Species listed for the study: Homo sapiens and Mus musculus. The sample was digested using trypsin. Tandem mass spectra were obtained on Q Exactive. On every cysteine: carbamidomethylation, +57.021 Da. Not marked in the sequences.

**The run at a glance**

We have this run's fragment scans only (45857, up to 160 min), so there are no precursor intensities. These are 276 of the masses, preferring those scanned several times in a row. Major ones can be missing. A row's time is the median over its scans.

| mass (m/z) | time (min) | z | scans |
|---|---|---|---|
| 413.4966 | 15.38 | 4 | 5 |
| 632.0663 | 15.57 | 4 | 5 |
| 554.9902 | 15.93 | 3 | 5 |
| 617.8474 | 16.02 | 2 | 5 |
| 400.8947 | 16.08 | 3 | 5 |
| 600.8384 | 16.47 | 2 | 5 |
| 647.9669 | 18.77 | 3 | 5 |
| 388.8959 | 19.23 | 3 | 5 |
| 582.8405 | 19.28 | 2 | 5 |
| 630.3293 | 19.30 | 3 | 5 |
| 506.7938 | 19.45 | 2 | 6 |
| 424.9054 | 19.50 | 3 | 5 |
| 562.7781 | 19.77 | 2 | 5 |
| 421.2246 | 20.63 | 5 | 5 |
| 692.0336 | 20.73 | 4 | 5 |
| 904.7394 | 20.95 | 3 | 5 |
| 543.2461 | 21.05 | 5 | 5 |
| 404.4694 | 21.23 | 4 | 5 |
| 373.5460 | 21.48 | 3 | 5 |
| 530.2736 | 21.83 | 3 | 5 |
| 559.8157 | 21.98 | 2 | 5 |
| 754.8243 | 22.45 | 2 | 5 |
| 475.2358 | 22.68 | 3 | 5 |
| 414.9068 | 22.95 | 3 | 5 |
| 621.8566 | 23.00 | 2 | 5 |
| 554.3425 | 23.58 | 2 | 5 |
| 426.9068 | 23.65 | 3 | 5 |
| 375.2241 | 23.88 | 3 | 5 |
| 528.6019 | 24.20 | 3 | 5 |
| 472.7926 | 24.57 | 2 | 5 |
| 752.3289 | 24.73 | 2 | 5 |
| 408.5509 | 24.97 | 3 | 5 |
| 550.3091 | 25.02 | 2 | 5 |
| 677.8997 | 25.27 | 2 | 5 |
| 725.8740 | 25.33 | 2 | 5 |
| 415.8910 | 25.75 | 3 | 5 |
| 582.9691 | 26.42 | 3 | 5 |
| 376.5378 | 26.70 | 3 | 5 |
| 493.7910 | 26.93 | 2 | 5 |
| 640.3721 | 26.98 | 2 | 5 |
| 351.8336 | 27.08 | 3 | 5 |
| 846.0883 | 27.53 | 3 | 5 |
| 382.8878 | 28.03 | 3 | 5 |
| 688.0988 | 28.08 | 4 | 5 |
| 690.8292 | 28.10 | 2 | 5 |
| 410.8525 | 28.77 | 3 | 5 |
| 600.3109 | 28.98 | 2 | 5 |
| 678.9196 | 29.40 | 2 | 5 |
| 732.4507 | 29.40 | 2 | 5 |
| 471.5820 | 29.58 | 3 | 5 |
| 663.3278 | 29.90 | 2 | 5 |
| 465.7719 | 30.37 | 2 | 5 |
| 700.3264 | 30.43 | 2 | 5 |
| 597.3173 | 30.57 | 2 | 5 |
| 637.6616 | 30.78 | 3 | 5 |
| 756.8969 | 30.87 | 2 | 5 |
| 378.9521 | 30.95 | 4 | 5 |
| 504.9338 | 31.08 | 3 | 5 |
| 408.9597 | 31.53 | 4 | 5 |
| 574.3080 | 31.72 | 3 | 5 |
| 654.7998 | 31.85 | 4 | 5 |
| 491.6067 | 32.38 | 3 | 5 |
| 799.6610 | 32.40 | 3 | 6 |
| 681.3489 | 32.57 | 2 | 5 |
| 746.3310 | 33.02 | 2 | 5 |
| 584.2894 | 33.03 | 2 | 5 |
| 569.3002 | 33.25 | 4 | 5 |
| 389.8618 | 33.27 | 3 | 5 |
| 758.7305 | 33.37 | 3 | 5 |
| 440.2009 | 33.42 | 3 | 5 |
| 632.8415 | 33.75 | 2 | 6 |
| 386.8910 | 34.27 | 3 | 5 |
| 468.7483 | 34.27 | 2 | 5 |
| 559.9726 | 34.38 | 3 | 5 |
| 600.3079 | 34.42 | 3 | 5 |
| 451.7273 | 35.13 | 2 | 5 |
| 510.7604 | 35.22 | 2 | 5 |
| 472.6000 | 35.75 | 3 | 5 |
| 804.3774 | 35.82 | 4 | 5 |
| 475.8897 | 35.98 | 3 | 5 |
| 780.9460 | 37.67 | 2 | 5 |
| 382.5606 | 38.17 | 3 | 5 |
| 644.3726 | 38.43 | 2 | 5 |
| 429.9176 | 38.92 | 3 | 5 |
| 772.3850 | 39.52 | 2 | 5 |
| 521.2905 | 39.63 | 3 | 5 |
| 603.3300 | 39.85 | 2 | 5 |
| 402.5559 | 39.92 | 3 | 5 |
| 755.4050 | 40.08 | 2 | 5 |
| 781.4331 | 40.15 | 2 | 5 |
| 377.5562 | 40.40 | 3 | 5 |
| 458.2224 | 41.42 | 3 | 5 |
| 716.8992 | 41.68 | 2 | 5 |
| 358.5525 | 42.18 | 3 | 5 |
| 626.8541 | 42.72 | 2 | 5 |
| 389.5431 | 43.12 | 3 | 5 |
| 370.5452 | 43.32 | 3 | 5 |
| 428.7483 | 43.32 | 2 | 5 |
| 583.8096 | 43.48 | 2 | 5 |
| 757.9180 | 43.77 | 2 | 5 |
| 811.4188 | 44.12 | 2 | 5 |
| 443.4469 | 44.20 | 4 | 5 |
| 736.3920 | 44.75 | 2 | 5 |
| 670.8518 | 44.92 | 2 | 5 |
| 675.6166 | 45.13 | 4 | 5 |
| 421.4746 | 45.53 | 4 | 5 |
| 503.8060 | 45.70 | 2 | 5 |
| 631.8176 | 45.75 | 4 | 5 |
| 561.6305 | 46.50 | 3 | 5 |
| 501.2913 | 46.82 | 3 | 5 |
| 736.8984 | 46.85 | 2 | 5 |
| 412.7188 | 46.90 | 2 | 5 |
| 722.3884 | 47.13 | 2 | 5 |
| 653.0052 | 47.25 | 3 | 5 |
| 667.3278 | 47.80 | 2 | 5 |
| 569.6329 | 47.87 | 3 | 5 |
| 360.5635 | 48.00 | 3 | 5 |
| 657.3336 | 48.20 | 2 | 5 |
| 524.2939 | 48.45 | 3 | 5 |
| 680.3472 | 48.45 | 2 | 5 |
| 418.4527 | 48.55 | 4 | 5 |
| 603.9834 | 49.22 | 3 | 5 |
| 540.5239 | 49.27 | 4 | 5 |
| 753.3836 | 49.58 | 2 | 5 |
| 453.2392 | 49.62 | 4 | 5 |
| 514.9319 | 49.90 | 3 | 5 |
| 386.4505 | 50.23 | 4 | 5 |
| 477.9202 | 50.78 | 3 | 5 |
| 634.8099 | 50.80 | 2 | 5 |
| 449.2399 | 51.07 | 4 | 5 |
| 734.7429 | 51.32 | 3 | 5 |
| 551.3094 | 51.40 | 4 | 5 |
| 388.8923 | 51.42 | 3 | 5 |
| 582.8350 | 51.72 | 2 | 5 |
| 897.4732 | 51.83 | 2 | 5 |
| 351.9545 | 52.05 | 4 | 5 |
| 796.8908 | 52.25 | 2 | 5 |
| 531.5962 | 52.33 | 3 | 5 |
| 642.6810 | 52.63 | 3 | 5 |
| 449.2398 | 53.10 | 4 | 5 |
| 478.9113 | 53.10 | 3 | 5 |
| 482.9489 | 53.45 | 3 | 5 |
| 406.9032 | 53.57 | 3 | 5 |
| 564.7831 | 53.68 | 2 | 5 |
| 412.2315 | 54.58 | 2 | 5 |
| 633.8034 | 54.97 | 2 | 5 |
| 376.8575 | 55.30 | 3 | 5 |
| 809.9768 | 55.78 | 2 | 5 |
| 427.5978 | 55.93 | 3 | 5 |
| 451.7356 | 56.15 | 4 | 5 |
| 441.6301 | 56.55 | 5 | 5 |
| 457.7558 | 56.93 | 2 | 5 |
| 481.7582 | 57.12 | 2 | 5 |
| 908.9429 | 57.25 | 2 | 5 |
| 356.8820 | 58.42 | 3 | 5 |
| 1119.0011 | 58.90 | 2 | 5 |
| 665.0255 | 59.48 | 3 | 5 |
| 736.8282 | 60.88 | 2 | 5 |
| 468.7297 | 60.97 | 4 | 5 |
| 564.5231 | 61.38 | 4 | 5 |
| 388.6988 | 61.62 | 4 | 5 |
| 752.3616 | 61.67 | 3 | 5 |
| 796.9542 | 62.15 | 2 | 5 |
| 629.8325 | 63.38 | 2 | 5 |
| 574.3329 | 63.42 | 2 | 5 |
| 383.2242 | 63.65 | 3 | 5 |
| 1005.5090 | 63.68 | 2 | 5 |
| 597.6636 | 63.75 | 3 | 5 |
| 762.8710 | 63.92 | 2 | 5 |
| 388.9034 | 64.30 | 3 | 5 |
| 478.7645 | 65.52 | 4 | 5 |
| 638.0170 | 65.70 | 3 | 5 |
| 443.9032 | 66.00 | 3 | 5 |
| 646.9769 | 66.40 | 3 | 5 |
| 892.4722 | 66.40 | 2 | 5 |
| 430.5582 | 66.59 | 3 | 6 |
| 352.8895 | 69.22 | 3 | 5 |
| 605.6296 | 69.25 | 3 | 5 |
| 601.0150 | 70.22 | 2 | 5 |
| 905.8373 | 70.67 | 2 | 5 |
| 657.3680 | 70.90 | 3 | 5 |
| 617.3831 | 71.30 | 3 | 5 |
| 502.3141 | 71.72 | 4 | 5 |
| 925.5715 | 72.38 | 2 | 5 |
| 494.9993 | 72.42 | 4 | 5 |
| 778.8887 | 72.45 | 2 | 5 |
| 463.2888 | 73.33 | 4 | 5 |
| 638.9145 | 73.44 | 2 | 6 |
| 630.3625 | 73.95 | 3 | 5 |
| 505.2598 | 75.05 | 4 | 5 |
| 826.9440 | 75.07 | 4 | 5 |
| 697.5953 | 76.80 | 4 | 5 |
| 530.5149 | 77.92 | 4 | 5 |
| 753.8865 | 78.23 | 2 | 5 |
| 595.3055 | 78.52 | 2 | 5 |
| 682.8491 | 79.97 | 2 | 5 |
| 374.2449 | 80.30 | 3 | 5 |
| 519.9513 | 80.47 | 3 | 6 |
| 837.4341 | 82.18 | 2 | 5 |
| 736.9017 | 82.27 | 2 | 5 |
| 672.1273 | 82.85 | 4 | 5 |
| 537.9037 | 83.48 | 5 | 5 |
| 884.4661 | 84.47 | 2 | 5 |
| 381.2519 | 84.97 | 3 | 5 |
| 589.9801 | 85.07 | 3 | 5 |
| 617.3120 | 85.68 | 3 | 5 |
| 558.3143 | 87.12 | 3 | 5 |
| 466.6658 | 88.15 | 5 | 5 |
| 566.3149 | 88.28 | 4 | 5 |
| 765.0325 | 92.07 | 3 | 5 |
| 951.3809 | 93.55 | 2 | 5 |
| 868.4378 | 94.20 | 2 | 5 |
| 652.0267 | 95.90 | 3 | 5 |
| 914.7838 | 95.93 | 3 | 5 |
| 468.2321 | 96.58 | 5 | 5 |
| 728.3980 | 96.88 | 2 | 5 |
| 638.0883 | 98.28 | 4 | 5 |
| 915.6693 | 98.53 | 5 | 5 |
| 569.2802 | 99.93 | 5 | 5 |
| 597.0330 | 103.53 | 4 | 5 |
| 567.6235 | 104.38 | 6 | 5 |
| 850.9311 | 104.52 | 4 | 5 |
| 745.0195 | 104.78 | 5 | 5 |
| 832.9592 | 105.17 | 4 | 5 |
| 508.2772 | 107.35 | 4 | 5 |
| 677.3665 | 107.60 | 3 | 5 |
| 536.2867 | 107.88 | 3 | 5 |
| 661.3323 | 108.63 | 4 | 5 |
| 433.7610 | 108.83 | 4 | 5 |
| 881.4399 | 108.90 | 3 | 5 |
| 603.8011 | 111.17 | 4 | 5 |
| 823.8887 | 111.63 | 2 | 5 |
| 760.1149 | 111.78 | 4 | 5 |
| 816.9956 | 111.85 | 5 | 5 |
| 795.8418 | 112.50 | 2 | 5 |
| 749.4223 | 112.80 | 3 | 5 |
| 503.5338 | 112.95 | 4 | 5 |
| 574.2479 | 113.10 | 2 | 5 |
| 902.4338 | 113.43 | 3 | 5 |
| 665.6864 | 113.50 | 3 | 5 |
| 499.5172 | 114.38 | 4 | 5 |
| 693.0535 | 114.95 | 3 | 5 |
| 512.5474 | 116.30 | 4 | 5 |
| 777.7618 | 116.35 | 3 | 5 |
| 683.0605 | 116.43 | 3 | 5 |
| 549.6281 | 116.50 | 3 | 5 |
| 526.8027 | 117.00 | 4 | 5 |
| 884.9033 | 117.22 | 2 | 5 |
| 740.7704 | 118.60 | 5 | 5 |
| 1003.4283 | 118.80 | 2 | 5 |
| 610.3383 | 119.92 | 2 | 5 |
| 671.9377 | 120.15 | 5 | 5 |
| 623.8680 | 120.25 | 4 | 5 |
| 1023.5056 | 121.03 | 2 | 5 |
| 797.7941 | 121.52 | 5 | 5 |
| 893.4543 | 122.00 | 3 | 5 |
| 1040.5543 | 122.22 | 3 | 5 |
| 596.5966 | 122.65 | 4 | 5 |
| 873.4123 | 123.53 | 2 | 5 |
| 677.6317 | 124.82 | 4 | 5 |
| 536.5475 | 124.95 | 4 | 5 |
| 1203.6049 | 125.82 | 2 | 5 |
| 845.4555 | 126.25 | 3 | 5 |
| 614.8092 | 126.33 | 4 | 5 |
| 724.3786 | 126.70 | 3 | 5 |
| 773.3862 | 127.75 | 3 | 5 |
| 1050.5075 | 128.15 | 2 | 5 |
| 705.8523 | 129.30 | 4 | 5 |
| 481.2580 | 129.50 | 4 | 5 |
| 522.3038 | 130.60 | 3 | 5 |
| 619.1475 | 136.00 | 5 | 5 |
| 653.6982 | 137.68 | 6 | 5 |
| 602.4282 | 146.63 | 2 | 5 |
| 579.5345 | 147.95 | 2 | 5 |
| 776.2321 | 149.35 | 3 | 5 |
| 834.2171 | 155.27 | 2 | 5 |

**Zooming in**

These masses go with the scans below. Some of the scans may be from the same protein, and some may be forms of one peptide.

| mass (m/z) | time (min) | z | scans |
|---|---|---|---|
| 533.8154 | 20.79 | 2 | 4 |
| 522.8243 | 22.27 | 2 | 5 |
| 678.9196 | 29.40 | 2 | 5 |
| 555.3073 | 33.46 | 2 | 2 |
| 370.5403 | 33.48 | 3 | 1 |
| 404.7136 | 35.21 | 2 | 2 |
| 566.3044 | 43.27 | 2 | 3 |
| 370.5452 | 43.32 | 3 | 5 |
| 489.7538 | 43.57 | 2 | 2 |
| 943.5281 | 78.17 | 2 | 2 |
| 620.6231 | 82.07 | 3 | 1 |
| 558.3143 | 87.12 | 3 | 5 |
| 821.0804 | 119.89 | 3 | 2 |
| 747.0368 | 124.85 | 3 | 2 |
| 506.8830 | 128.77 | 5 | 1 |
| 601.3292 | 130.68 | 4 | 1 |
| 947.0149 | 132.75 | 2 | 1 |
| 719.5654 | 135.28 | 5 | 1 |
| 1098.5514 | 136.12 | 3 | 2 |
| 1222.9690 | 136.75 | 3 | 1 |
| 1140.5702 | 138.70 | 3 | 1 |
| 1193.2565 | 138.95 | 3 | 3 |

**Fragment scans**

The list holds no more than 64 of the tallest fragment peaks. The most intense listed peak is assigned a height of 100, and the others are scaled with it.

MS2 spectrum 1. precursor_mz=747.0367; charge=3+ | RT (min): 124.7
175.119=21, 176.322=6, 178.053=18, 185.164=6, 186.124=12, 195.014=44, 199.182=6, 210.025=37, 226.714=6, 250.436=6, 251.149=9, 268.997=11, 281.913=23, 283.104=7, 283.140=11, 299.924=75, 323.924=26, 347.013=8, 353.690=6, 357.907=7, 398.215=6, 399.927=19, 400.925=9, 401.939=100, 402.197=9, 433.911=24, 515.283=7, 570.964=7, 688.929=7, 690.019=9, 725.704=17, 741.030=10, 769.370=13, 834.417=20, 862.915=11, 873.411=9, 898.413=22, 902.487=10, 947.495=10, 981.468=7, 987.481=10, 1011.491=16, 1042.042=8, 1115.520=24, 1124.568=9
Peptide call: DGKTLNDELEIIEGM(ox)KFDR, 0.90
Fragment assignments:
m/z 175.12: y1
m/z 283.14: b3-18
m/z 402.20: b4
m/z 515.28: b5
m/z 725.70: precursor-64^3+
m/z 741.03: precursor-18^3+
m/z 769.37: y6
m/z 834.42: y7-64
m/z 862.92: y14^2+
m/z 873.41: b8
m/z 898.41: y7
m/z 947.50: y8-64
m/z 1011.49: y8
m/z 1115.52: b10
m/z 1124.57: y9

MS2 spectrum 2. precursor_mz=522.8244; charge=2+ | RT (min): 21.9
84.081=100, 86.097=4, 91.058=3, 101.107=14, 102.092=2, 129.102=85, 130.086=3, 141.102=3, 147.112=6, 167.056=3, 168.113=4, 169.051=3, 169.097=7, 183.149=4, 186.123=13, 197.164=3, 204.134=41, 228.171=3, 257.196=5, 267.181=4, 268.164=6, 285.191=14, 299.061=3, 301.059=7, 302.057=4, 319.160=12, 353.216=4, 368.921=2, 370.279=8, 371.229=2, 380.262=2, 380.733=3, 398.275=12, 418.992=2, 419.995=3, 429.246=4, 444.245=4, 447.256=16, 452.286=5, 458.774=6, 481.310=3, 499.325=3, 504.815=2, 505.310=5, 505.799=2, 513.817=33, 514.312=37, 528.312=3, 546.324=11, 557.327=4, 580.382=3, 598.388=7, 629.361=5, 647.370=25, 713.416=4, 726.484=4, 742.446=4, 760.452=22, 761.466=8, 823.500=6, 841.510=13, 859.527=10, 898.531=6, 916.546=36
Peptide call: KGVITVKDGK, 0.99
Fragment assignments:
m/z 84.08: Imm-K-17
m/z 86.10: Imm-L/I
m/z 101.11: a1
m/z 129.10: y1-18
m/z 130.09: y1-17
m/z 147.11: y1
m/z 168.11: b2-18
m/z 169.10: b2-17
m/z 186.12: b2
m/z 204.13: y2
m/z 228.17: int. VK
m/z 257.20: a3
m/z 267.18: b3-18
m/z 268.16: b3-17
m/z 285.19: b3
m/z 319.16: y3
m/z 370.28: a4
m/z 371.23: int. GVIT
m/z 380.26: b4-18
m/z 380.73: y7^2+
m/z 398.28: b4
m/z 429.25: y4-18
m/z 444.25: int. TVKD
m/z 447.26: y4
m/z 458.77: y9^2+
m/z 481.31: b5-18
m/z 499.33: b5
m/z 513.82: precursor-18^2+
m/z 514.31: precursor-17^2+
m/z 528.31: y5-18
m/z 546.32: y5
m/z 580.38: b6-18
m/z 598.39: b6
m/z 629.36: y6-18
m/z 647.37: y6
m/z 726.48: b7
m/z 742.45: y7-18
m/z 760.45: y7
m/z 823.50: b8-18
m/z 841.51: b8
m/z 859.53: y8
m/z 898.53: b9
m/z 916.55: y9

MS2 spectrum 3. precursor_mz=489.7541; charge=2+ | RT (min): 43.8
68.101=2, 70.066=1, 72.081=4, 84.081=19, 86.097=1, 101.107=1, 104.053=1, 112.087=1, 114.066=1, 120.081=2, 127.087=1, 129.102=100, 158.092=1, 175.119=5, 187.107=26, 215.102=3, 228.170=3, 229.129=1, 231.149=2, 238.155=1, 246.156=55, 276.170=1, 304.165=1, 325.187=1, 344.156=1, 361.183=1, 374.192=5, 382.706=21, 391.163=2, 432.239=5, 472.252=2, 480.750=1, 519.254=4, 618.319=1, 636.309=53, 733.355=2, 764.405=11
Peptide call: DVKFGADAR, 0.99
Fragment assignments:
m/z 72.08: Imm-V
m/z 84.08: Imm-K-17
m/z 101.11: Imm-K
m/z 112.09: Imm-R-17
m/z 120.08: Imm-F
m/z 158.09: y1-17
m/z 175.12: y1
m/z 187.11: a2
m/z 215.10: b2
m/z 228.17: int. VK
m/z 229.13: y2-17
m/z 246.16: y2
m/z 276.17: int. KF
m/z 325.19: b3-18
m/z 344.16: y3-17
m/z 361.18: y3
m/z 374.19: y7-17^2+
m/z 382.71: y7^2+
m/z 391.16: int. FGAD
m/z 432.24: y8^2+
m/z 472.25: b4-18
m/z 480.75: precursor-18^2+
m/z 618.32: b6
m/z 636.31: y6
m/z 733.36: b7
m/z 764.41: y7

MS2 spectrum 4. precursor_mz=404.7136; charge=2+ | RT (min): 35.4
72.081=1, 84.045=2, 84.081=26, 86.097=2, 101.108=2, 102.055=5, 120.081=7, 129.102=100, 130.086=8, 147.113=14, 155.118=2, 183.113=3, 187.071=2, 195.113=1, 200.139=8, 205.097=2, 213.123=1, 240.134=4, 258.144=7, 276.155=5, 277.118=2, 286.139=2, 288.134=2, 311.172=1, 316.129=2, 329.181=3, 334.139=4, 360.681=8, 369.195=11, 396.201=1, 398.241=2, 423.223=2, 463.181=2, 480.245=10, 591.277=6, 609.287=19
Peptide call: AKEGFEK, 0.99
Fragment assignments:
m/z 84.05: Imm-E-18
m/z 84.08: Imm-K-17
m/z 101.11: Imm-K
m/z 102.06: Imm-E
m/z 120.08: Imm-F
m/z 129.10: y1-18
m/z 130.09: y1-17
m/z 147.11: y1
m/z 183.11: b2-17
m/z 187.07: int. EG
m/z 200.14: b2
m/z 205.10: int. GF
m/z 258.14: y2-18
m/z 276.16: y2
m/z 277.12: int. FE
m/z 311.17: b3-18
m/z 316.13: int. EGF-18
m/z 329.18: b3
m/z 334.14: int. EGF
m/z 360.68: y6-17^2+
m/z 369.20: y6^2+
m/z 396.20: precursor-17^2+
m/z 423.22: y3
m/z 463.18: int. EGFE
m/z 480.25: y4
m/z 591.28: y5-18
m/z 609.29: y5

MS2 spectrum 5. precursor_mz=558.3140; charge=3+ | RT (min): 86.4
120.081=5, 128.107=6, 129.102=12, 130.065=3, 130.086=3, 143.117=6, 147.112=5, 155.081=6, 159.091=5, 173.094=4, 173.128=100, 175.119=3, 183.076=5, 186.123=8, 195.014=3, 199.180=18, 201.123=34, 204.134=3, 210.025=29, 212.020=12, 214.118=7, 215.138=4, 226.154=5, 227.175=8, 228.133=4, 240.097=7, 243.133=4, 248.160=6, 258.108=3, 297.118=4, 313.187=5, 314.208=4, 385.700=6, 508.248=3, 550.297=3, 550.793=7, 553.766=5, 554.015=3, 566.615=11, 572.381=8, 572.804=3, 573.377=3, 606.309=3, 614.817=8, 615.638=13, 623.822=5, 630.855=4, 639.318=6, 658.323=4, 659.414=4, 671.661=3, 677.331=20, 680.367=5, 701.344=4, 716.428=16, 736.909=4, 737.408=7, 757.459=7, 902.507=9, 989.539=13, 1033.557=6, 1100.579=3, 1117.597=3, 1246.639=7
Peptide call: TVIIEQSWGSPKVTK, 0.99
Fragment assignments:
m/z 129.10: y1-18
m/z 130.09: y1-17
m/z 147.11: y1
m/z 159.09: Imm-W
m/z 173.13: a2
m/z 199.18: int. II-28
m/z 201.12: b2
m/z 215.14: int. IE-28
m/z 226.15: int. PK
m/z 227.18: int. II
m/z 240.10: int. EQ-18
m/z 243.13: int. IE
m/z 248.16: y2
m/z 258.11: int. EQ
m/z 313.19: int. SPK
m/z 314.21: b3
m/z 550.30: y10-18^2+
m/z 550.79: y10-17^2+
m/z 572.38: y5
m/z 614.82: y11-18^2+
m/z 623.82: y11^2+
m/z 680.37: y12^2+
m/z 716.43: y7
m/z 736.91: y13^2+
m/z 902.51: y8
m/z 989.54: y9
m/z 1100.58: y10-17
m/z 1117.60: y10
m/z 1246.64: y11

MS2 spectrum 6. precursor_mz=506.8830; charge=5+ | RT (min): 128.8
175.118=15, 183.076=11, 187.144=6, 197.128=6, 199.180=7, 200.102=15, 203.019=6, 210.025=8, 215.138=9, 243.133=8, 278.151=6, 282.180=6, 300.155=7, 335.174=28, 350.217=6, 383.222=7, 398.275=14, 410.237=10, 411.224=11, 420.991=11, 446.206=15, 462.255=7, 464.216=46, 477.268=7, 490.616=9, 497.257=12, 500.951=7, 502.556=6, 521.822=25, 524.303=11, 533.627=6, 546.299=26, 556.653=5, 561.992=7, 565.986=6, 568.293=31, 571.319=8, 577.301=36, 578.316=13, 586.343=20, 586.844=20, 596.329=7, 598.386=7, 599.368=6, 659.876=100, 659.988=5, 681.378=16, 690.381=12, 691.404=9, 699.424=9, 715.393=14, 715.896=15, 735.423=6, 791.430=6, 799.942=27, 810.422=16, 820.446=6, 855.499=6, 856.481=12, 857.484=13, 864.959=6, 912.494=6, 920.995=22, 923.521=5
Peptide call: KGVITVKDGKTLNDELEIIEGMK, 0.90
Fragment assignments:
m/z 278.15: y2
m/z 300.16: int. IEG
m/z 335.17: y3
m/z 398.28: b4
m/z 446.21: y4-18
m/z 464.22: y4
m/z 490.62: b14^3+
m/z 533.63: b15^3+
m/z 571.32: b16^3+
m/z 577.30: y5
m/z 598.39: b6
m/z 690.38: y6
m/z 735.42: b14^2+
m/z 791.43: b15-17^2+
m/z 799.94: b15^2+
m/z 856.48: b16^2+
m/z 912.49: b17-17^2+
m/z 921.00: b17^2+

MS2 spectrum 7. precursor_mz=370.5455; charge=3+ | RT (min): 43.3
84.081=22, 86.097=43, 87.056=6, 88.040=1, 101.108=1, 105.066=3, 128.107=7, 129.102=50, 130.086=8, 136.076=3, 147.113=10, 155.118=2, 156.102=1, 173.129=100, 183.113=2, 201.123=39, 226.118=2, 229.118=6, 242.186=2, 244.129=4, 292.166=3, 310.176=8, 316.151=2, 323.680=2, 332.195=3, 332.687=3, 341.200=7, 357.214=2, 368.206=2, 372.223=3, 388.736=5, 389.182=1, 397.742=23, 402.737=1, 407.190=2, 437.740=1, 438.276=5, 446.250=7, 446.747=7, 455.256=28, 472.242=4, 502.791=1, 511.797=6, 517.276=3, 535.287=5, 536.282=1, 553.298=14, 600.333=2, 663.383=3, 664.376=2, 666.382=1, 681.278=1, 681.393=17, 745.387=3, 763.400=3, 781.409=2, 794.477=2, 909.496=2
Peptide call: SIDLKDKYK, 0.99
Fragment assignments:
m/z 84.08: Imm-K-17
m/z 86.10: Imm-L/I
m/z 88.04: Imm-D
m/z 101.11: Imm-K
m/z 129.10: y1-18
m/z 130.09: y1-17
m/z 136.08: Imm-Y
m/z 147.11: y1
m/z 173.13: a2
m/z 183.11: b2-18
m/z 201.12: b2
m/z 229.12: int. ID
m/z 242.19: int. LK
m/z 244.13: int. KD
m/z 292.17: y2-18
m/z 310.18: y2
m/z 316.15: b3
m/z 332.20: y5-18^2+
m/z 332.69: y5-17^2+
m/z 341.20: y5^2+
m/z 357.21: int. DLK
m/z 372.22: int. KDK
m/z 388.74: y6-18^2+
m/z 397.74: y6^2+
m/z 407.19: int. DKY
m/z 438.28: y3
m/z 446.25: y7-18^2+
m/z 446.75: y7-17^2+
m/z 455.26: y7^2+
m/z 472.24: int. DLKD
m/z 502.79: y8-18^2+
m/z 511.80: y8^2+
m/z 535.29: y4-18
m/z 553.30: y4
m/z 663.38: y5-18
m/z 681.39: y5
m/z 794.48: y6
m/z 909.50: y7

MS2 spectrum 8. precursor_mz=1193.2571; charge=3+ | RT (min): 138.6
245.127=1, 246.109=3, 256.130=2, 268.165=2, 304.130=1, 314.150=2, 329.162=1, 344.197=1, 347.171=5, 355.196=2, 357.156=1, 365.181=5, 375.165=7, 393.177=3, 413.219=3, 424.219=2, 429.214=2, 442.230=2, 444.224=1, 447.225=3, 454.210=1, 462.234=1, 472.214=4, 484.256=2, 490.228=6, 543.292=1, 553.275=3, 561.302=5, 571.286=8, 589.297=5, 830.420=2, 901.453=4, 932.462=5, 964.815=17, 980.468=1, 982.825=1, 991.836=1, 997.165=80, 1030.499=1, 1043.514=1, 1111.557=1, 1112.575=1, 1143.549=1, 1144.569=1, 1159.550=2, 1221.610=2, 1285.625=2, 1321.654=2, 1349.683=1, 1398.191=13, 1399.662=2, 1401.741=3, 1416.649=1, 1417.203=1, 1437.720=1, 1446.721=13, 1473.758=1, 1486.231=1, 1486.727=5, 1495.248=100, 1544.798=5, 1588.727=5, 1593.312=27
Peptide call: ASSFPVPPPGAQGVAELLRDATGAEEEAPWAATER, 0.99
Fragment assignments:
m/z 245.13: int. FP
m/z 246.11: b3
m/z 314.15: int. GAQG
m/z 329.16: int. WAA
m/z 344.20: int. FPV
m/z 365.18: a4
m/z 375.17: b4-18
m/z 393.18: b4
m/z 442.23: y8-18^2+
m/z 444.22: int. RDAT
m/z 462.23: a5
m/z 472.21: b5-18
m/z 490.23: b5
m/z 561.30: a6
m/z 571.29: b6-18
m/z 589.30: b6
m/z 830.42: y7
m/z 901.45: y8
m/z 1030.50: y9
m/z 1043.51: y19^2+
m/z 1111.56: y32^3+
m/z 1143.55: y21^2+
m/z 1159.55: y10
m/z 1221.61: y23^2+
m/z 1285.63: y24^2+
m/z 1349.68: y26^2+
m/z 1398.19: y27^2+
m/z 1416.65: y13
m/z 1437.72: y28-18^2+
m/z 1446.72: y28^2+
m/z 1486.23: y29-18^2+
m/z 1486.73: y29-17^2+
m/z 1495.25: y29^2+
m/z 1544.80: y30^2+
m/z 1588.73: y15
m/z 1593.31: y31^2+

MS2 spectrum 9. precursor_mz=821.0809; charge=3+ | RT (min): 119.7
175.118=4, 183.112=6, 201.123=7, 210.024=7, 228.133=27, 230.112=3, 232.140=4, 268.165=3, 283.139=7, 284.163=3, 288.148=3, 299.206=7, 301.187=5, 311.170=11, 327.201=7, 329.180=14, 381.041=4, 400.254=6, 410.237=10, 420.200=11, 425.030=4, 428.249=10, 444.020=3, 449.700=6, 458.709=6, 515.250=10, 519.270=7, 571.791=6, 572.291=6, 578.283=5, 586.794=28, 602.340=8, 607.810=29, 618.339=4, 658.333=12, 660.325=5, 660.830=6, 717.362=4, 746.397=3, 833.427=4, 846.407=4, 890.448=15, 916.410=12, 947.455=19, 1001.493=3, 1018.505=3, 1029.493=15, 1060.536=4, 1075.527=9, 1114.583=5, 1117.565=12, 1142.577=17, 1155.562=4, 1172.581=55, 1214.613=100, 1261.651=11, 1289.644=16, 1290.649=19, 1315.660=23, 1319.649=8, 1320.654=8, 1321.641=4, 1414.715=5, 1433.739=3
Peptide call: RMPGQCSVLLFPGQGSQVVGMGR, 0.99
Fragment assignments:
m/z 175.12: y1
m/z 232.14: y2
m/z 283.14: int. PGQ
m/z 288.15: b2
m/z 327.20: int. QVV
m/z 420.20: y4
m/z 449.70: b8-18^2+
m/z 458.71: b8^2+
m/z 515.25: b9^2+
m/z 519.27: y5
m/z 571.79: b10^2+
m/z 572.29: b10^2+ iso1
m/z 578.28: y12-17^2+
m/z 586.79: y12^2+
m/z 618.34: y6
m/z 660.33: y13^2+
m/z 660.83: y13^2+ iso1
m/z 746.40: y7
m/z 833.43: y8
m/z 890.45: y9
m/z 916.41: b8
m/z 1001.49: a9
m/z 1018.51: y10
m/z 1029.49: b9
m/z 1075.53: y11
m/z 1114.58: a10
m/z 1142.58: b10
m/z 1155.56: y12-17
m/z 1172.58: y12
m/z 1261.65: a11
m/z 1289.64: b11
m/z 1290.65: b11 iso1
m/z 1319.65: y13
m/z 1320.65: y13 iso1
m/z 1414.72: y14-18

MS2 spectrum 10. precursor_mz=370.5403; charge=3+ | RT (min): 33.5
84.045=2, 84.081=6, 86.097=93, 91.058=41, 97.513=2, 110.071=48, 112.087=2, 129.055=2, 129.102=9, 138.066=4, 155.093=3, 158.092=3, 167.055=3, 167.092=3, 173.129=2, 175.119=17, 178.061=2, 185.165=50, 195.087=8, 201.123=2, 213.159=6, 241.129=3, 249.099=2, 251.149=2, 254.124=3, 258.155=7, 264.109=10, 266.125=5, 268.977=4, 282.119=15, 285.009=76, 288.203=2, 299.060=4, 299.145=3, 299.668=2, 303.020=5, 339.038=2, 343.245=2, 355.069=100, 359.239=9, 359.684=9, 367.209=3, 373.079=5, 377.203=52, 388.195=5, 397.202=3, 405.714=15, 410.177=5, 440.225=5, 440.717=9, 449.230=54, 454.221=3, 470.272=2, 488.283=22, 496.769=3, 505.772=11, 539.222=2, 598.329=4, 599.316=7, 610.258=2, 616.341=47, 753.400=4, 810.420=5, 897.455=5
Peptide call: VISGHQEALR, 0.99
Fragment assignments:
m/z 84.05: Imm-E-18
m/z 86.10: Imm-L/I
m/z 110.07: Imm-H
m/z 112.09: Imm-R-17
m/z 158.09: y1-17
m/z 167.09: int. GH-28
m/z 173.13: int. IS-28
m/z 175.12: y1
m/z 185.17: a2
m/z 195.09: int. GH
m/z 201.12: int. IS
m/z 213.16: b2
m/z 264.11: int. SGH-18
m/z 266.13: int. HQ
m/z 282.12: int. SGH
m/z 288.20: y2
m/z 299.67: y5-18^2+
m/z 359.24: y3
m/z 377.20: y6^2+
m/z 397.20: y7-17^2+
m/z 405.71: y7^2+
m/z 410.18: int. SGHQ
m/z 440.23: y8-18^2+
m/z 440.72: y8-17^2+
m/z 449.23: y8^2+
m/z 470.27: y4-18
m/z 488.28: y4
m/z 496.77: y9-18^2+
m/z 505.77: y9^2+
m/z 598.33: y5-18
m/z 599.32: y5-17
m/z 616.34: y5
m/z 753.40: y6
m/z 810.42: y7
m/z 897.46: y8

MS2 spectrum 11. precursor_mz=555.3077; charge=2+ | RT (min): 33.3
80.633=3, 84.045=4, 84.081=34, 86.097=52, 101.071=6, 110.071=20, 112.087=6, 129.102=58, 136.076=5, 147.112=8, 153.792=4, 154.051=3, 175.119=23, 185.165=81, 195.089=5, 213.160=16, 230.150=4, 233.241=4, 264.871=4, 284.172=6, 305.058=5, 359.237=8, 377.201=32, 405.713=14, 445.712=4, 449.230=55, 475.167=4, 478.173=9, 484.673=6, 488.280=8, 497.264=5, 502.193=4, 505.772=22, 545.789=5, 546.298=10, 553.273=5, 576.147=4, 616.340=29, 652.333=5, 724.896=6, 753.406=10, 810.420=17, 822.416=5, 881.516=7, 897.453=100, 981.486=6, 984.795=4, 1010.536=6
Same neutral mass as scan 10, in a different charge state and at about the same time. The peaks in common include scan 10's y5, y6, y6^2+, y7, y7^2+, y8, y8^2+ and y9^2+.
Peptide call: VISGHQEALR, 0.99
Fragment assignments:
m/z 84.05: Imm-E-18
m/z 86.10: Imm-L/I
m/z 101.07: Imm-Q
m/z 110.07: Imm-H
m/z 112.09: Imm-R-17
m/z 175.12: y1
m/z 185.17: a2
m/z 195.09: int. GH
m/z 213.16: b2
m/z 359.24: y3
m/z 377.20: y6^2+
m/z 405.71: y7^2+
m/z 449.23: y8^2+
m/z 488.28: y4
m/z 497.26: y9-17^2+
m/z 505.77: y9^2+
m/z 546.30: precursor-18^2+
m/z 616.34: y5
m/z 753.41: y6
m/z 810.42: y7
m/z 822.42: b8
m/z 897.45: y8
m/z 1010.54: y9

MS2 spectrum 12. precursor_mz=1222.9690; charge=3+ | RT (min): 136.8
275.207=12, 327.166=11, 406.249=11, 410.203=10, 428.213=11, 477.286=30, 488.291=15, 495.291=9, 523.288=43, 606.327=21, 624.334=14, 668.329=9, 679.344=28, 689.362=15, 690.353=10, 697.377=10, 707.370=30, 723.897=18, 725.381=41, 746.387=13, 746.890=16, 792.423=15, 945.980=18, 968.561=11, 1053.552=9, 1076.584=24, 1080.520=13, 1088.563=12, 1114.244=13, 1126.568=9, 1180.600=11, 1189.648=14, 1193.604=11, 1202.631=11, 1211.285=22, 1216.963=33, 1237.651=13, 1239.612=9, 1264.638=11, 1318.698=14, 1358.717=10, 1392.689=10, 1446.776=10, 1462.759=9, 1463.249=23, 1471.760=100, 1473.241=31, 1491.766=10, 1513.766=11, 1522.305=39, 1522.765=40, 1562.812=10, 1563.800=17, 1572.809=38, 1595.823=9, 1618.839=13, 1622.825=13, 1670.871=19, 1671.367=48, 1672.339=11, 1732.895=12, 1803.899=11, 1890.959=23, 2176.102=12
Peptide call: (pyro)-QSKPVTTPEEIAQVATISANGDKEIGNIISDAMKK, 0.99
Fragment assignments:
m/z 275.21: y2
m/z 327.17: b3
m/z 406.25: y3
m/z 477.29: y4
m/z 495.29: a5
m/z 523.29: b5
m/z 606.33: b6-18
m/z 624.33: b6
m/z 668.33: int. PEEIAQ
m/z 679.34: y6
m/z 707.37: b7-18
m/z 723.90: y13^2+
m/z 725.38: b7
m/z 746.39: b14^2+
m/z 746.89: b14^2+ iso1
m/z 792.42: y7
m/z 945.98: y18^2+
m/z 1053.55: b21^2+
m/z 1076.58: y10
m/z 1080.52: b10
m/z 1088.56: y21^2+
m/z 1114.24: y32^3+
m/z 1189.65: y11
m/z 1193.60: b11
m/z 1216.96: precursor-18^3+
m/z 1237.65: y24^2+
m/z 1239.61: b24^2+
m/z 1264.64: b12
m/z 1318.70: y12
m/z 1358.72: y26^2+
m/z 1392.69: b13
m/z 1446.78: y13
m/z 1462.76: y28-18^2+
m/z 1463.25: y28-17^2+
m/z 1471.76: y28^2+
m/z 1491.77: b14
m/z 1513.77: y29-17^2+
m/z 1522.31: y29^2+
m/z 1562.81: b15
m/z 1563.80: y30-18^2+
m/z 1572.81: y30^2+
m/z 1595.82: b31^2+
m/z 1618.84: y15
m/z 1622.83: b32-17^2+
m/z 1670.87: y32^2+
m/z 1671.37: y32^2+ iso1
m/z 1732.90: y16
m/z 1803.90: y17
m/z 1890.96: y18
m/z 2176.10: y21

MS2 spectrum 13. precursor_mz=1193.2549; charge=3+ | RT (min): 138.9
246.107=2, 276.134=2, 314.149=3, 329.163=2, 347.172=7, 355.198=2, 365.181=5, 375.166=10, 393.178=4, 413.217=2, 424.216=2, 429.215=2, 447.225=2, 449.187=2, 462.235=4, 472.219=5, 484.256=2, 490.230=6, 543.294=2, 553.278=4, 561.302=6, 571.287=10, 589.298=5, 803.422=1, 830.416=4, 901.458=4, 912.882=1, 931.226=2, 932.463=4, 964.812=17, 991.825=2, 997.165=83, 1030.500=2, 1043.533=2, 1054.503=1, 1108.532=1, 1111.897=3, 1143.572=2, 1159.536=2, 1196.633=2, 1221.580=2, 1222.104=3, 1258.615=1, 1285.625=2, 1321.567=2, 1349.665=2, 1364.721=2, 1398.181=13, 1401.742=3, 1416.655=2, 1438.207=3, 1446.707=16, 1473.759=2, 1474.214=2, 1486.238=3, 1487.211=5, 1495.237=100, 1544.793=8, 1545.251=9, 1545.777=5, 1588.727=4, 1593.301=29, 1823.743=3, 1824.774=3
Same precursor as scan 8 and at about the same time. Shared peaks include scan 8's y21^2+, y24^2+, y26^2+, y27^2+, y28^2+, y29^2+, y30^2+ and y31^2+.
Peptide call: ASSFPVPPPGAQGVAELLRDATGAEEEAPWAATER, 0.99
Fragment assignments:
m/z 246.11: b3
m/z 329.16: int. WAA
m/z 365.18: a4
m/z 375.17: b4-18
m/z 393.18: b4
m/z 462.24: a5
m/z 472.22: b5-18
m/z 490.23: b5
m/z 561.30: a6
m/z 571.29: b6-18
m/z 589.30: b6
m/z 830.42: y7
m/z 901.46: y8
m/z 1030.50: y9
m/z 1043.53: y19^2+
m/z 1143.57: y21^2+
m/z 1159.54: y10
m/z 1221.58: y23^2+
m/z 1285.63: y24^2+
m/z 1349.67: y26^2+
m/z 1398.18: y27^2+
m/z 1416.66: y13
m/z 1438.21: y28-17^2+
m/z 1446.71: y28^2+
m/z 1486.24: y29-18^2+
m/z 1495.24: y29^2+
m/z 1544.79: y30^2+
m/z 1588.73: y15
m/z 1593.30: y31^2+

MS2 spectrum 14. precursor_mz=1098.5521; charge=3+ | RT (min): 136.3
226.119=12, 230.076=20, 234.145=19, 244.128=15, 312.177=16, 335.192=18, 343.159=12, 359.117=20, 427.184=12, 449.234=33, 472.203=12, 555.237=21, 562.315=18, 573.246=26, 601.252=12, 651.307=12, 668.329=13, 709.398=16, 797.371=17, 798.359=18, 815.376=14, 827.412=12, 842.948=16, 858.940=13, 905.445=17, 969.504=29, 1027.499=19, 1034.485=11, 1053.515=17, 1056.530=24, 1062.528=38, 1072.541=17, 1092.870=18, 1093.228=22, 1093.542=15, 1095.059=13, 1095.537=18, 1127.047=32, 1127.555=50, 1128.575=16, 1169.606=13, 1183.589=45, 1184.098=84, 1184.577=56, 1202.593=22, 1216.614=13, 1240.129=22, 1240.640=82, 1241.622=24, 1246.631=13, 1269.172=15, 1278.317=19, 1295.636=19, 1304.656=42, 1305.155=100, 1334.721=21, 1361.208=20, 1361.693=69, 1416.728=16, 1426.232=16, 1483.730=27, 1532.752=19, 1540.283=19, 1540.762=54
Peptide call: TLNDELEIIEGMKFDRGYISPYFINTSK, 0.99
Fragment assignments:
m/z 234.15: y2
m/z 335.19: y3
m/z 343.16: int. LND
m/z 359.12: int. NDE
m/z 427.18: b4-17
m/z 449.23: y4
m/z 472.20: int. LNDE
m/z 555.24: b5-18
m/z 562.32: y5
m/z 573.25: b5
m/z 668.33: b6-18
m/z 709.40: y6
m/z 797.37: b7-18
m/z 798.36: b7-17
m/z 815.38: b7
m/z 969.50: y8
m/z 1053.52: y18-18^2+
m/z 1056.53: y9
m/z 1062.53: y18^2+
m/z 1092.87: precursor-17^3+
m/z 1127.05: y19^2+
m/z 1127.56: y19^2+ iso1
m/z 1169.61: y10
m/z 1183.59: y20^2+
m/z 1184.10: y20^2+ iso1
m/z 1202.59: b21-18^2+
m/z 1240.13: y21^2+
m/z 1295.64: y22-18^2+
m/z 1304.66: y22^2+
m/z 1305.16: y22^2+ iso1
m/z 1361.21: y23^2+
m/z 1416.73: y24-18^2+
m/z 1540.28: y26^2+

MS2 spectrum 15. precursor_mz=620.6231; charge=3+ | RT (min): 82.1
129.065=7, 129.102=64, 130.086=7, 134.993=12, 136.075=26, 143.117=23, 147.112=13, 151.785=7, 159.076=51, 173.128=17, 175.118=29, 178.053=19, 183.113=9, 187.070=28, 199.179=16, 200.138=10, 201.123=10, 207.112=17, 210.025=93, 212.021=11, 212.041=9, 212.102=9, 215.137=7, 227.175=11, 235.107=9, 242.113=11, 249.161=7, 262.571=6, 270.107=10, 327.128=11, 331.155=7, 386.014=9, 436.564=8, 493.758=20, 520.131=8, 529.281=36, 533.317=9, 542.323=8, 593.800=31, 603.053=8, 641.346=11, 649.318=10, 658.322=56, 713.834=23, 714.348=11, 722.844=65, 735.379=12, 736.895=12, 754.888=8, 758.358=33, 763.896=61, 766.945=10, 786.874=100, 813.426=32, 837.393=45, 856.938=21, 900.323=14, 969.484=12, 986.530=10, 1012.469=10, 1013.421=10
Peptide call: DATGAEEEAPWAATERR, 0.99
Fragment assignments:
m/z 129.07: int. GA
m/z 159.08: a2
m/z 175.12: y1
m/z 187.07: b2
m/z 270.11: b3-18
m/z 327.13: b4-18
m/z 493.76: y8^2+
m/z 529.28: y9^2+
m/z 593.80: y10^2+
m/z 649.32: y11-18^2+
m/z 658.32: y11^2+
m/z 713.83: y12-18^2+
m/z 722.84: y12^2+
m/z 758.36: y13^2+
m/z 786.87: y14^2+
m/z 837.39: y15^2+
m/z 969.48: y8-17
m/z 986.53: y8

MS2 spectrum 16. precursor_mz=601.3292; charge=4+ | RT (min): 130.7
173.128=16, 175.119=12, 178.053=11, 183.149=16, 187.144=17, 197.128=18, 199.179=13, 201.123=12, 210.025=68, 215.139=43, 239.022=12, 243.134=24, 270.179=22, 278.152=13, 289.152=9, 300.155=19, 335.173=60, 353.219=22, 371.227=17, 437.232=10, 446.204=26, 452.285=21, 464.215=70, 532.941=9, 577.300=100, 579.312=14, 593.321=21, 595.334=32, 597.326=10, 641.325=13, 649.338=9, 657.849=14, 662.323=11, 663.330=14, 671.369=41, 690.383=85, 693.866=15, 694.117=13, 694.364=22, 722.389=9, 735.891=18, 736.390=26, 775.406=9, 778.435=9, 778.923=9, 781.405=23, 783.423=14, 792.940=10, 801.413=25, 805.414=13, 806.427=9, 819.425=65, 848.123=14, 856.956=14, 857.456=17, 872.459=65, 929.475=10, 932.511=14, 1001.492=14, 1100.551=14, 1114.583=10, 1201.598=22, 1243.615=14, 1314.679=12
Compared with scan 6, this peptide measures about 128.09 Da lighter. Recurring here: scan 6's y2, y3, y4, y5 and y6. Shifted by that mass, divided by the ion's charge: that scan's b4 to 270.18 (b3 here), b14^2+ to 671.37 (b13^2+ here), b15^2+ to 735.89 (b14^2+ here), b17^2+ to 856.96 (b16^2+ here).
Peptide call: GVITVKDGKTLNDELEIIEGMK, 0.90
Fragment assignments:
m/z 173.13: int. TV-28
m/z 187.14: int. IT-28
m/z 197.13: int. IT-18
m/z 201.12: int. TV
m/z 215.14: int. IT
m/z 243.13: int. EL
m/z 270.18: b3
m/z 278.15: y2
m/z 289.15: y5^2+
m/z 300.16: int. IEG
m/z 335.17: y3
m/z 353.22: b4-18
m/z 371.23: b4
m/z 446.20: y4-18
m/z 452.29: b5-18
m/z 464.22: y4
m/z 577.30: y5
m/z 671.37: b13^2+
m/z 690.38: y6
m/z 735.89: b14^2+
m/z 736.39: b14^2+ iso1
m/z 783.42: b15-18^2+
m/z 801.41: y7-18
m/z 819.43: y7
m/z 856.96: b16^2+
m/z 857.46: b16^2+ iso1
m/z 932.51: y8
m/z 1114.58: y20-18^2+
Further peaks fit a co-eluting peptide: RVPQNWFPIFNPER, charge 3, m/z 600.65; its peaks: y1 175.12, y5 662.32, y6 775.41, b6 781.41, y7 872.46

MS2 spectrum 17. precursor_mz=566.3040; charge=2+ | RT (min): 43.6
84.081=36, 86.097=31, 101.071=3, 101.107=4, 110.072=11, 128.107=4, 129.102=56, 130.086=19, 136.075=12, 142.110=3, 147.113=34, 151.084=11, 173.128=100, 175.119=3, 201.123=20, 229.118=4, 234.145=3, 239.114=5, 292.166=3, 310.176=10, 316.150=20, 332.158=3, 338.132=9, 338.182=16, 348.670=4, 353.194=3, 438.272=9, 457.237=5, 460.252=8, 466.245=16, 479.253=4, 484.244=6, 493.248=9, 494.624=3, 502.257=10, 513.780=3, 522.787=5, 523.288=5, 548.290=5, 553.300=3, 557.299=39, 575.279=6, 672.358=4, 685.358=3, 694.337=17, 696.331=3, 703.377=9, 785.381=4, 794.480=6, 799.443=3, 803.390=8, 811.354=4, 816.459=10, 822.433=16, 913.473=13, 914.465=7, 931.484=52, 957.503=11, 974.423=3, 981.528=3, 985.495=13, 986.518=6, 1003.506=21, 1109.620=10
Compared with scan 7, this peptide measures about 21.98 Da heavier. The peaks in common include scan 7's b2, b3, y1, y2 and y3. Shifted by that mass, divided by the ion's charge: that scan's y4 to 575.28, y5 to 703.38, y6 to 816.46, y7 to 931.48, y7^2+ to 466.25.
Peptide call: SIDLKDKYK + a sodium ion in place of a proton (+21.982 Da) (site open), 0.90
Fragment assignments:
m/z 84.08: Imm-K-17
m/z 86.10: Imm-L/I
m/z 101.11: Imm-K
m/z 129.10: y1-18
m/z 130.09: y1-17
m/z 136.08: Imm-Y
m/z 147.11: y1
m/z 173.13: a2
m/z 201.12: b2
m/z 229.12: int. ID
m/z 292.17: y2-18
m/z 310.18: y2
m/z 316.15: b3
m/z 438.27: y3
m/z 457.24: y7-18^2+
m/z 466.25: y7^2+
m/z 484.24: b8-18^2+
m/z 493.25: b8^2+
m/z 513.78: y8-18^2+
m/z 522.79: y8^2+
m/z 523.29: y8^2+ iso1
m/z 557.30: precursor-18^2+
m/z 575.28: y4
m/z 685.36: y5-18
m/z 694.34: b6
m/z 703.38: y5
m/z 816.46: y6
m/z 822.43: b7
m/z 913.47: y7-18
m/z 914.47: y7-17
m/z 931.48: y7
m/z 957.50: a8
m/z 985.50: b8

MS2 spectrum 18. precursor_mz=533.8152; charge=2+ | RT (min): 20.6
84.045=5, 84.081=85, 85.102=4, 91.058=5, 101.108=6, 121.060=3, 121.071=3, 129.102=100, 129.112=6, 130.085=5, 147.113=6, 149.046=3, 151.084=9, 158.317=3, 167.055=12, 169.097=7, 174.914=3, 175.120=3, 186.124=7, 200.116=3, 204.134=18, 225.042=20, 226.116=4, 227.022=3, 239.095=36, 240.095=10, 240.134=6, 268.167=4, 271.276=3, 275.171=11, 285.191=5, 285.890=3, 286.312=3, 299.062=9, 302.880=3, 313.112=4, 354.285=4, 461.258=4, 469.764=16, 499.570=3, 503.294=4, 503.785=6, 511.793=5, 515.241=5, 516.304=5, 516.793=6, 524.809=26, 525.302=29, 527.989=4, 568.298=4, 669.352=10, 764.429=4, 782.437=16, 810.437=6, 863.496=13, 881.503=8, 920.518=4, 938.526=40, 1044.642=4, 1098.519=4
Against scan 2, this peptide measures about 21.98 Da heavier. Shared peaks include scan 2's b2, b3, y1 and y2. Shifted by that mass: scan 2's b8 to 863.50, b9 to 920.52, y5 to 568.30, y6 to 669.35, y7 to 782.44.
Peptide call: KGVITVKDGK with a sodium ion in place of a proton (+21.982 Da) (unlocalised), 0.90
Fragment assignments:
m/z 84.08: Imm-K-17
m/z 101.11: a1
m/z 129.10: y1-18
m/z 130.09: y1-17
m/z 147.11: y1
m/z 169.10: b2-17
m/z 186.12: b2
m/z 204.13: y2
m/z 268.17: b3-17
m/z 285.19: b3
m/z 461.26: y9-17^2+
m/z 469.76: y9^2+
m/z 524.81: precursor-18^2+
m/z 525.30: precursor-17^2+
m/z 568.30: y5
m/z 669.35: y6
m/z 764.43: y7-18
m/z 782.44: y7
m/z 863.50: b8
m/z 881.50: y8
m/z 920.52: b9
m/z 938.53: y9

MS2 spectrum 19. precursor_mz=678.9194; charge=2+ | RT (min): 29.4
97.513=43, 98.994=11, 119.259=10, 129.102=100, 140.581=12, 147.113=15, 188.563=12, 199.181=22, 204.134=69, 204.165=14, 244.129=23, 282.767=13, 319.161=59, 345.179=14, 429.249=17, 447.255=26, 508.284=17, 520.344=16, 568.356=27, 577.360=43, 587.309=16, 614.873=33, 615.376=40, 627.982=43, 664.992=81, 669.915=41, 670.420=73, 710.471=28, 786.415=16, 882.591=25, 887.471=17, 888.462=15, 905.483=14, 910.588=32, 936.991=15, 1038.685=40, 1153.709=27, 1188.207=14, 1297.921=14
Compared with scan 2, this peptide measures about 312.19 Da heavier. Recurring here: scan 2's y1, y2, y3 and y4. Shifted by that mass: that scan's b4 to 710.47 (b7 here), b6 to 910.59 (b9 here), b7 to 1038.69 (b10 here), b8 to 1153.71 (b11 here).
Peptide call: VGRKGVITVKDGK, 0.90
Fragment assignments:
m/z 129.10: a2
m/z 147.11: y1
m/z 204.13: y2
m/z 244.13: int. KD
m/z 319.16: y3
m/z 429.25: y4-18
m/z 447.26: y4
m/z 568.36: b11-18^2+
m/z 577.36: b11^2+
m/z 669.92: precursor-18^2+
m/z 710.47: b7
m/z 882.59: a9
m/z 910.59: b9
m/z 1038.69: b10
m/z 1153.71: b11

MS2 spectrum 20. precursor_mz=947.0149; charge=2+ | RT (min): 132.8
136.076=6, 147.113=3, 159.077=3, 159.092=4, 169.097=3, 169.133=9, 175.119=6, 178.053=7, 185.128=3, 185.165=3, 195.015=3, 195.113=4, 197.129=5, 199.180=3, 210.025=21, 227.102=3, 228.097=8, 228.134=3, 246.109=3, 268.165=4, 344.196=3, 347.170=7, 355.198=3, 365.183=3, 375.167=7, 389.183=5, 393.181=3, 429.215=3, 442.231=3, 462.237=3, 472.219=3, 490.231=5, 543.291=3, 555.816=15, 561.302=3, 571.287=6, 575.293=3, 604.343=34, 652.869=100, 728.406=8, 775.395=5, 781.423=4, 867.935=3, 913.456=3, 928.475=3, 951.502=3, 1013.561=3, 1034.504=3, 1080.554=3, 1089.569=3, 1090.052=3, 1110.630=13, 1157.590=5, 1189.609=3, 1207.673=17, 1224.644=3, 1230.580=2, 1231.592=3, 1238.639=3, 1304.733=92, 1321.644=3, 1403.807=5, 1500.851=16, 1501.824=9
Relative to scan 13, this peptide measures about 1684.73 Da lighter. Recurring here: scan 13's b3, b4 and b5. Shifted by that mass, divided by the ion's charge: that scan's y27^2+ to 555.82 (y11^2+ here), y28^2+ to 604.34 (y12^2+ here), y29^2+ to 652.87 (y13^2+ here).
Peptide call: ASSFPVPPPGAQGVAELLR, 0.99
Fragment assignments:
m/z 159.08: b2
m/z 169.13: int. PV-28
m/z 175.12: y1
m/z 195.11: int. PP
m/z 197.13: int. PV
m/z 228.10: b3-18
m/z 228.13: int. GVA
m/z 246.11: b3
m/z 344.20: int. FPV
m/z 365.18: a4
m/z 375.17: b4-18
m/z 393.18: b4
m/z 462.24: a5
m/z 472.22: b5-18
m/z 490.23: b5
m/z 555.82: y11^2+
m/z 571.29: b6-18
m/z 604.34: y12^2+
m/z 652.87: y13^2+
m/z 1013.56: y10
m/z 1110.63: y11
m/z 1207.67: y12
m/z 1304.73: y13
m/z 1403.81: y14
m/z 1500.85: y15

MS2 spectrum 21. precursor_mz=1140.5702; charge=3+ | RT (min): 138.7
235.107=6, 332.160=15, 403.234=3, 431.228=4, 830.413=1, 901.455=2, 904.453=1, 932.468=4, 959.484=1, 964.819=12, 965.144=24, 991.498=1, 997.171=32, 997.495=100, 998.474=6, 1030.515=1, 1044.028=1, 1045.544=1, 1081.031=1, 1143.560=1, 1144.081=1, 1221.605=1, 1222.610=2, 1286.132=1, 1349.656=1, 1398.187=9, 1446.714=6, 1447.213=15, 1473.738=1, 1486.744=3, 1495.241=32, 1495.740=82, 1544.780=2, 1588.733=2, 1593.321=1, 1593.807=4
Against scan 13, the neutral mass is about 158.05 Da lighter. The peaks in common include scan 13's y21^2+, y23^2+, y26^2+, y27^2+, y28^2+, y29^2+, y30^2+ and y31^2+.
Peptide call: SFPVPPPGAQGVAELLRDATGAEEEAPWAATER, 0.90
Fragment assignments:
m/z 235.11: b2
m/z 332.16: b3
m/z 403.23: a4
m/z 431.23: b4
m/z 830.41: y7
m/z 901.46: y8
m/z 1030.52: y9
m/z 1143.56: y21^2+
m/z 1221.61: y23^2+
m/z 1349.66: y26^2+
m/z 1398.19: y27^2+
m/z 1446.71: y28^2+
m/z 1447.21: y28^2+ iso1
m/z 1486.74: y29-17^2+
m/z 1495.24: y29^2+
m/z 1495.74: y29^2+ iso1
m/z 1544.78: y30^2+
m/z 1588.73: y15
m/z 1593.32: y31^2+

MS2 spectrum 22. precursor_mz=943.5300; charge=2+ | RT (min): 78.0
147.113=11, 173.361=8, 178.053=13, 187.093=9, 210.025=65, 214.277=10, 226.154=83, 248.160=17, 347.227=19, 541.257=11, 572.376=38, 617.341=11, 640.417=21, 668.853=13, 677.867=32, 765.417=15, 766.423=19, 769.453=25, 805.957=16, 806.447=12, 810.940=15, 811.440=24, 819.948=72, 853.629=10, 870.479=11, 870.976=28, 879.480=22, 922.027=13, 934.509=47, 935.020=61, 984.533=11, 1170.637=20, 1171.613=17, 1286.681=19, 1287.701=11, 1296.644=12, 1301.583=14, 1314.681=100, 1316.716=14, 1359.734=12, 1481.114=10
Relative to scan 5, this peptide measures about 213.13 Da heavier. The peaks in common include that scan's y1, y2 and y5.
Peptide call: GRTVIIEQSWGSPKVTK, 0.99
Fragment assignments:
m/z 147.11: y1
m/z 226.15: int. PK
m/z 248.16: y2
m/z 347.23: y3
m/z 572.38: y5
m/z 640.42: b6
m/z 769.45: b7
m/z 810.94: b15-18^2+
m/z 811.44: b15-17^2+
m/z 819.95: b15^2+
m/z 870.48: b16^2+
m/z 934.51: precursor-18^2+
m/z 935.02: precursor-17^2+
m/z 984.53: b9
m/z 1170.64: b10
m/z 1286.68: a12
m/z 1296.64: b12-18
m/z 1314.68: b12
m/z 1359.73: y12

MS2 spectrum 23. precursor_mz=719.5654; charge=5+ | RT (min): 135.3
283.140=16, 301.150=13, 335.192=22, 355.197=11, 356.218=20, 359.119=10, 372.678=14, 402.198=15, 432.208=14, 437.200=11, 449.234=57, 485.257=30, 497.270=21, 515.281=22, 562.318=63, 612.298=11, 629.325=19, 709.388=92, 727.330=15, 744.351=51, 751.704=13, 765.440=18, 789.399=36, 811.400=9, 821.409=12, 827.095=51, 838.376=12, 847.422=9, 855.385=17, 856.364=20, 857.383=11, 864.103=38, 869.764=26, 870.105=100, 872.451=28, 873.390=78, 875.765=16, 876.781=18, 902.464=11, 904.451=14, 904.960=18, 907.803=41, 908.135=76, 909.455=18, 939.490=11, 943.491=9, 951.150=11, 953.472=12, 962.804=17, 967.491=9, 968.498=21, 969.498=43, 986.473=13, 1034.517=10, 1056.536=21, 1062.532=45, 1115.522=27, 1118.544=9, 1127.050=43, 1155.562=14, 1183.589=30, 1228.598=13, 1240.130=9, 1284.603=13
Compared with scan 14, the neutral mass is about 300.16 Da heavier. Shared peaks include scan 14's y5, y6, y8, y9, y18^2+, y19^2+, y20^2+ and y21^2+. Shifted by that mass: that scan's b5 to 873.39 (b8 here), b7 to 1115.52 (b10 here).
Peptide call: DGKTLNDELEIIEGMKFDRGYISPYFINTSK, 0.99
Fragment assignments:
m/z 283.14: b3-18
m/z 301.15: b3
m/z 335.19: y3
m/z 355.20: y6^2+
m/z 356.22: int. LEI
m/z 359.12: int. NDE
m/z 372.68: b7^2+
m/z 402.20: b4
m/z 432.21: y4-17
m/z 437.20: b8^2+
m/z 449.23: y4
m/z 485.26: y8^2+
m/z 497.27: b5-18
m/z 515.28: b5
m/z 562.32: y5
m/z 612.30: b6-17
m/z 629.33: b6
m/z 709.39: y6
m/z 727.33: b7-17
m/z 744.35: b7
m/z 751.70: y19^3+
m/z 789.40: y20^3+
m/z 827.10: y21^3+
m/z 855.39: b8-18
m/z 856.36: b8-17
m/z 870.11: y22^3+
m/z 872.45: y7
m/z 873.39: b8
m/z 875.77: b23^3+
m/z 904.45: y15^2+
m/z 904.96: y15^2+ iso1
m/z 907.80: y23^3+
m/z 908.14: y23^3+ iso1
m/z 967.49: b17^2+
m/z 968.50: y16^2+
m/z 969.50: y8
m/z 986.47: b9
m/z 1056.54: y9
m/z 1062.53: y18^2+
m/z 1115.52: b10
m/z 1118.54: y19-17^2+
m/z 1127.05: y19^2+
m/z 1183.59: y20^2+
m/z 1228.60: b11
m/z 1240.13: y21^2+

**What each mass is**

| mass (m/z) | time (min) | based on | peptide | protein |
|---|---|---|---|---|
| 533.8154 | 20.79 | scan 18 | KGVITVKDGK with a sodium ion in place of a proton (+21.982 Da) (unlocalised) | HSPD1 |
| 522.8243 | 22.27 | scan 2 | KGVITVKDGK | HSPD1 |
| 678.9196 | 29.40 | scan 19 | VGRKGVITVKDGK | HSPD1 |
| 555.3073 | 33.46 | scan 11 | VISGHQEALR | MCAT |
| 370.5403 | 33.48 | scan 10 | VISGHQEALR | MCAT |
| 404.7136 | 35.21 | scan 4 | AKEGFEK | HSPD1 |
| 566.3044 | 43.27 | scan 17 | SIDLKDKYK plus a sodium ion in place of a proton (+21.982 Da), site not determined | HSPD1 |
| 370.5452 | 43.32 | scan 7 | SIDLKDKYK | HSPD1 |
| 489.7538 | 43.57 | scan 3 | DVKFGADAR | HSPD1 |
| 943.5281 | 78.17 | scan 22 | GRTVIIEQSWGSPKVTK | HSPD1 |
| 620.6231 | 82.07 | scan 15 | DATGAEEEAPWAATERR | MCAT |
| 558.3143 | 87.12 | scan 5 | TVIIEQSWGSPKVTK | HSPD1 |
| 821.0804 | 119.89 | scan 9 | RMPGQCSVLLFPGQGSQVVGMGR | MCAT |
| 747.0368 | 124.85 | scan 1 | DGKTLNDELEIIEGM(ox)KFDR | HSPD1 |
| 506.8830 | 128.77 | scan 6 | KGVITVKDGKTLNDELEIIEGMK | HSPD1 |
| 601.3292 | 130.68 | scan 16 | GVITVKDGKTLNDELEIIEGMK | HSPD1 |
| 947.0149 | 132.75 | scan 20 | ASSFPVPPPGAQGVAELLR | MCAT |
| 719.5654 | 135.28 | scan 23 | DGKTLNDELEIIEGMKFDRGYISPYFINTSK | HSPD1 |
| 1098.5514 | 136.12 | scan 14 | TLNDELEIIEGMKFDRGYISPYFINTSK | HSPD1 |
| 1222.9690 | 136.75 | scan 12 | (pyro)-QSKPVTTPEEIAQVATISANGDKEIGNIISDAMKK | HSPD1 |
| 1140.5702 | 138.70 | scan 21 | SFPVPPPGAQGVAELLRDATGAEEEAPWAATER | MCAT |
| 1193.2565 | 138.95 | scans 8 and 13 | ASSFPVPPPGAQGVAELLRDATGAEEEAPWAATER | MCAT |

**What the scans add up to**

- Scans 1, 2, 3, 4, 5, 6, 7, 12, 14, 16, 17, 18, 19, 22 and 23: 13 peptides of 60 kDa heat shock protein, mitochondrial (HSPD1, P10809). These scans cover residues 29-37, 59-75, 83-91, 124-130 and 158-233 of its 573 residues.
- Scans 8, 9, 10, 11, 13, 15, 20 and 21: 6 peptides of Malonyl-CoA-acyl carrier protein transacylase, mitochondrial (MCAT, Q8IVS2). These scans cover residues 22-79 and 237-246 of its 390 residues.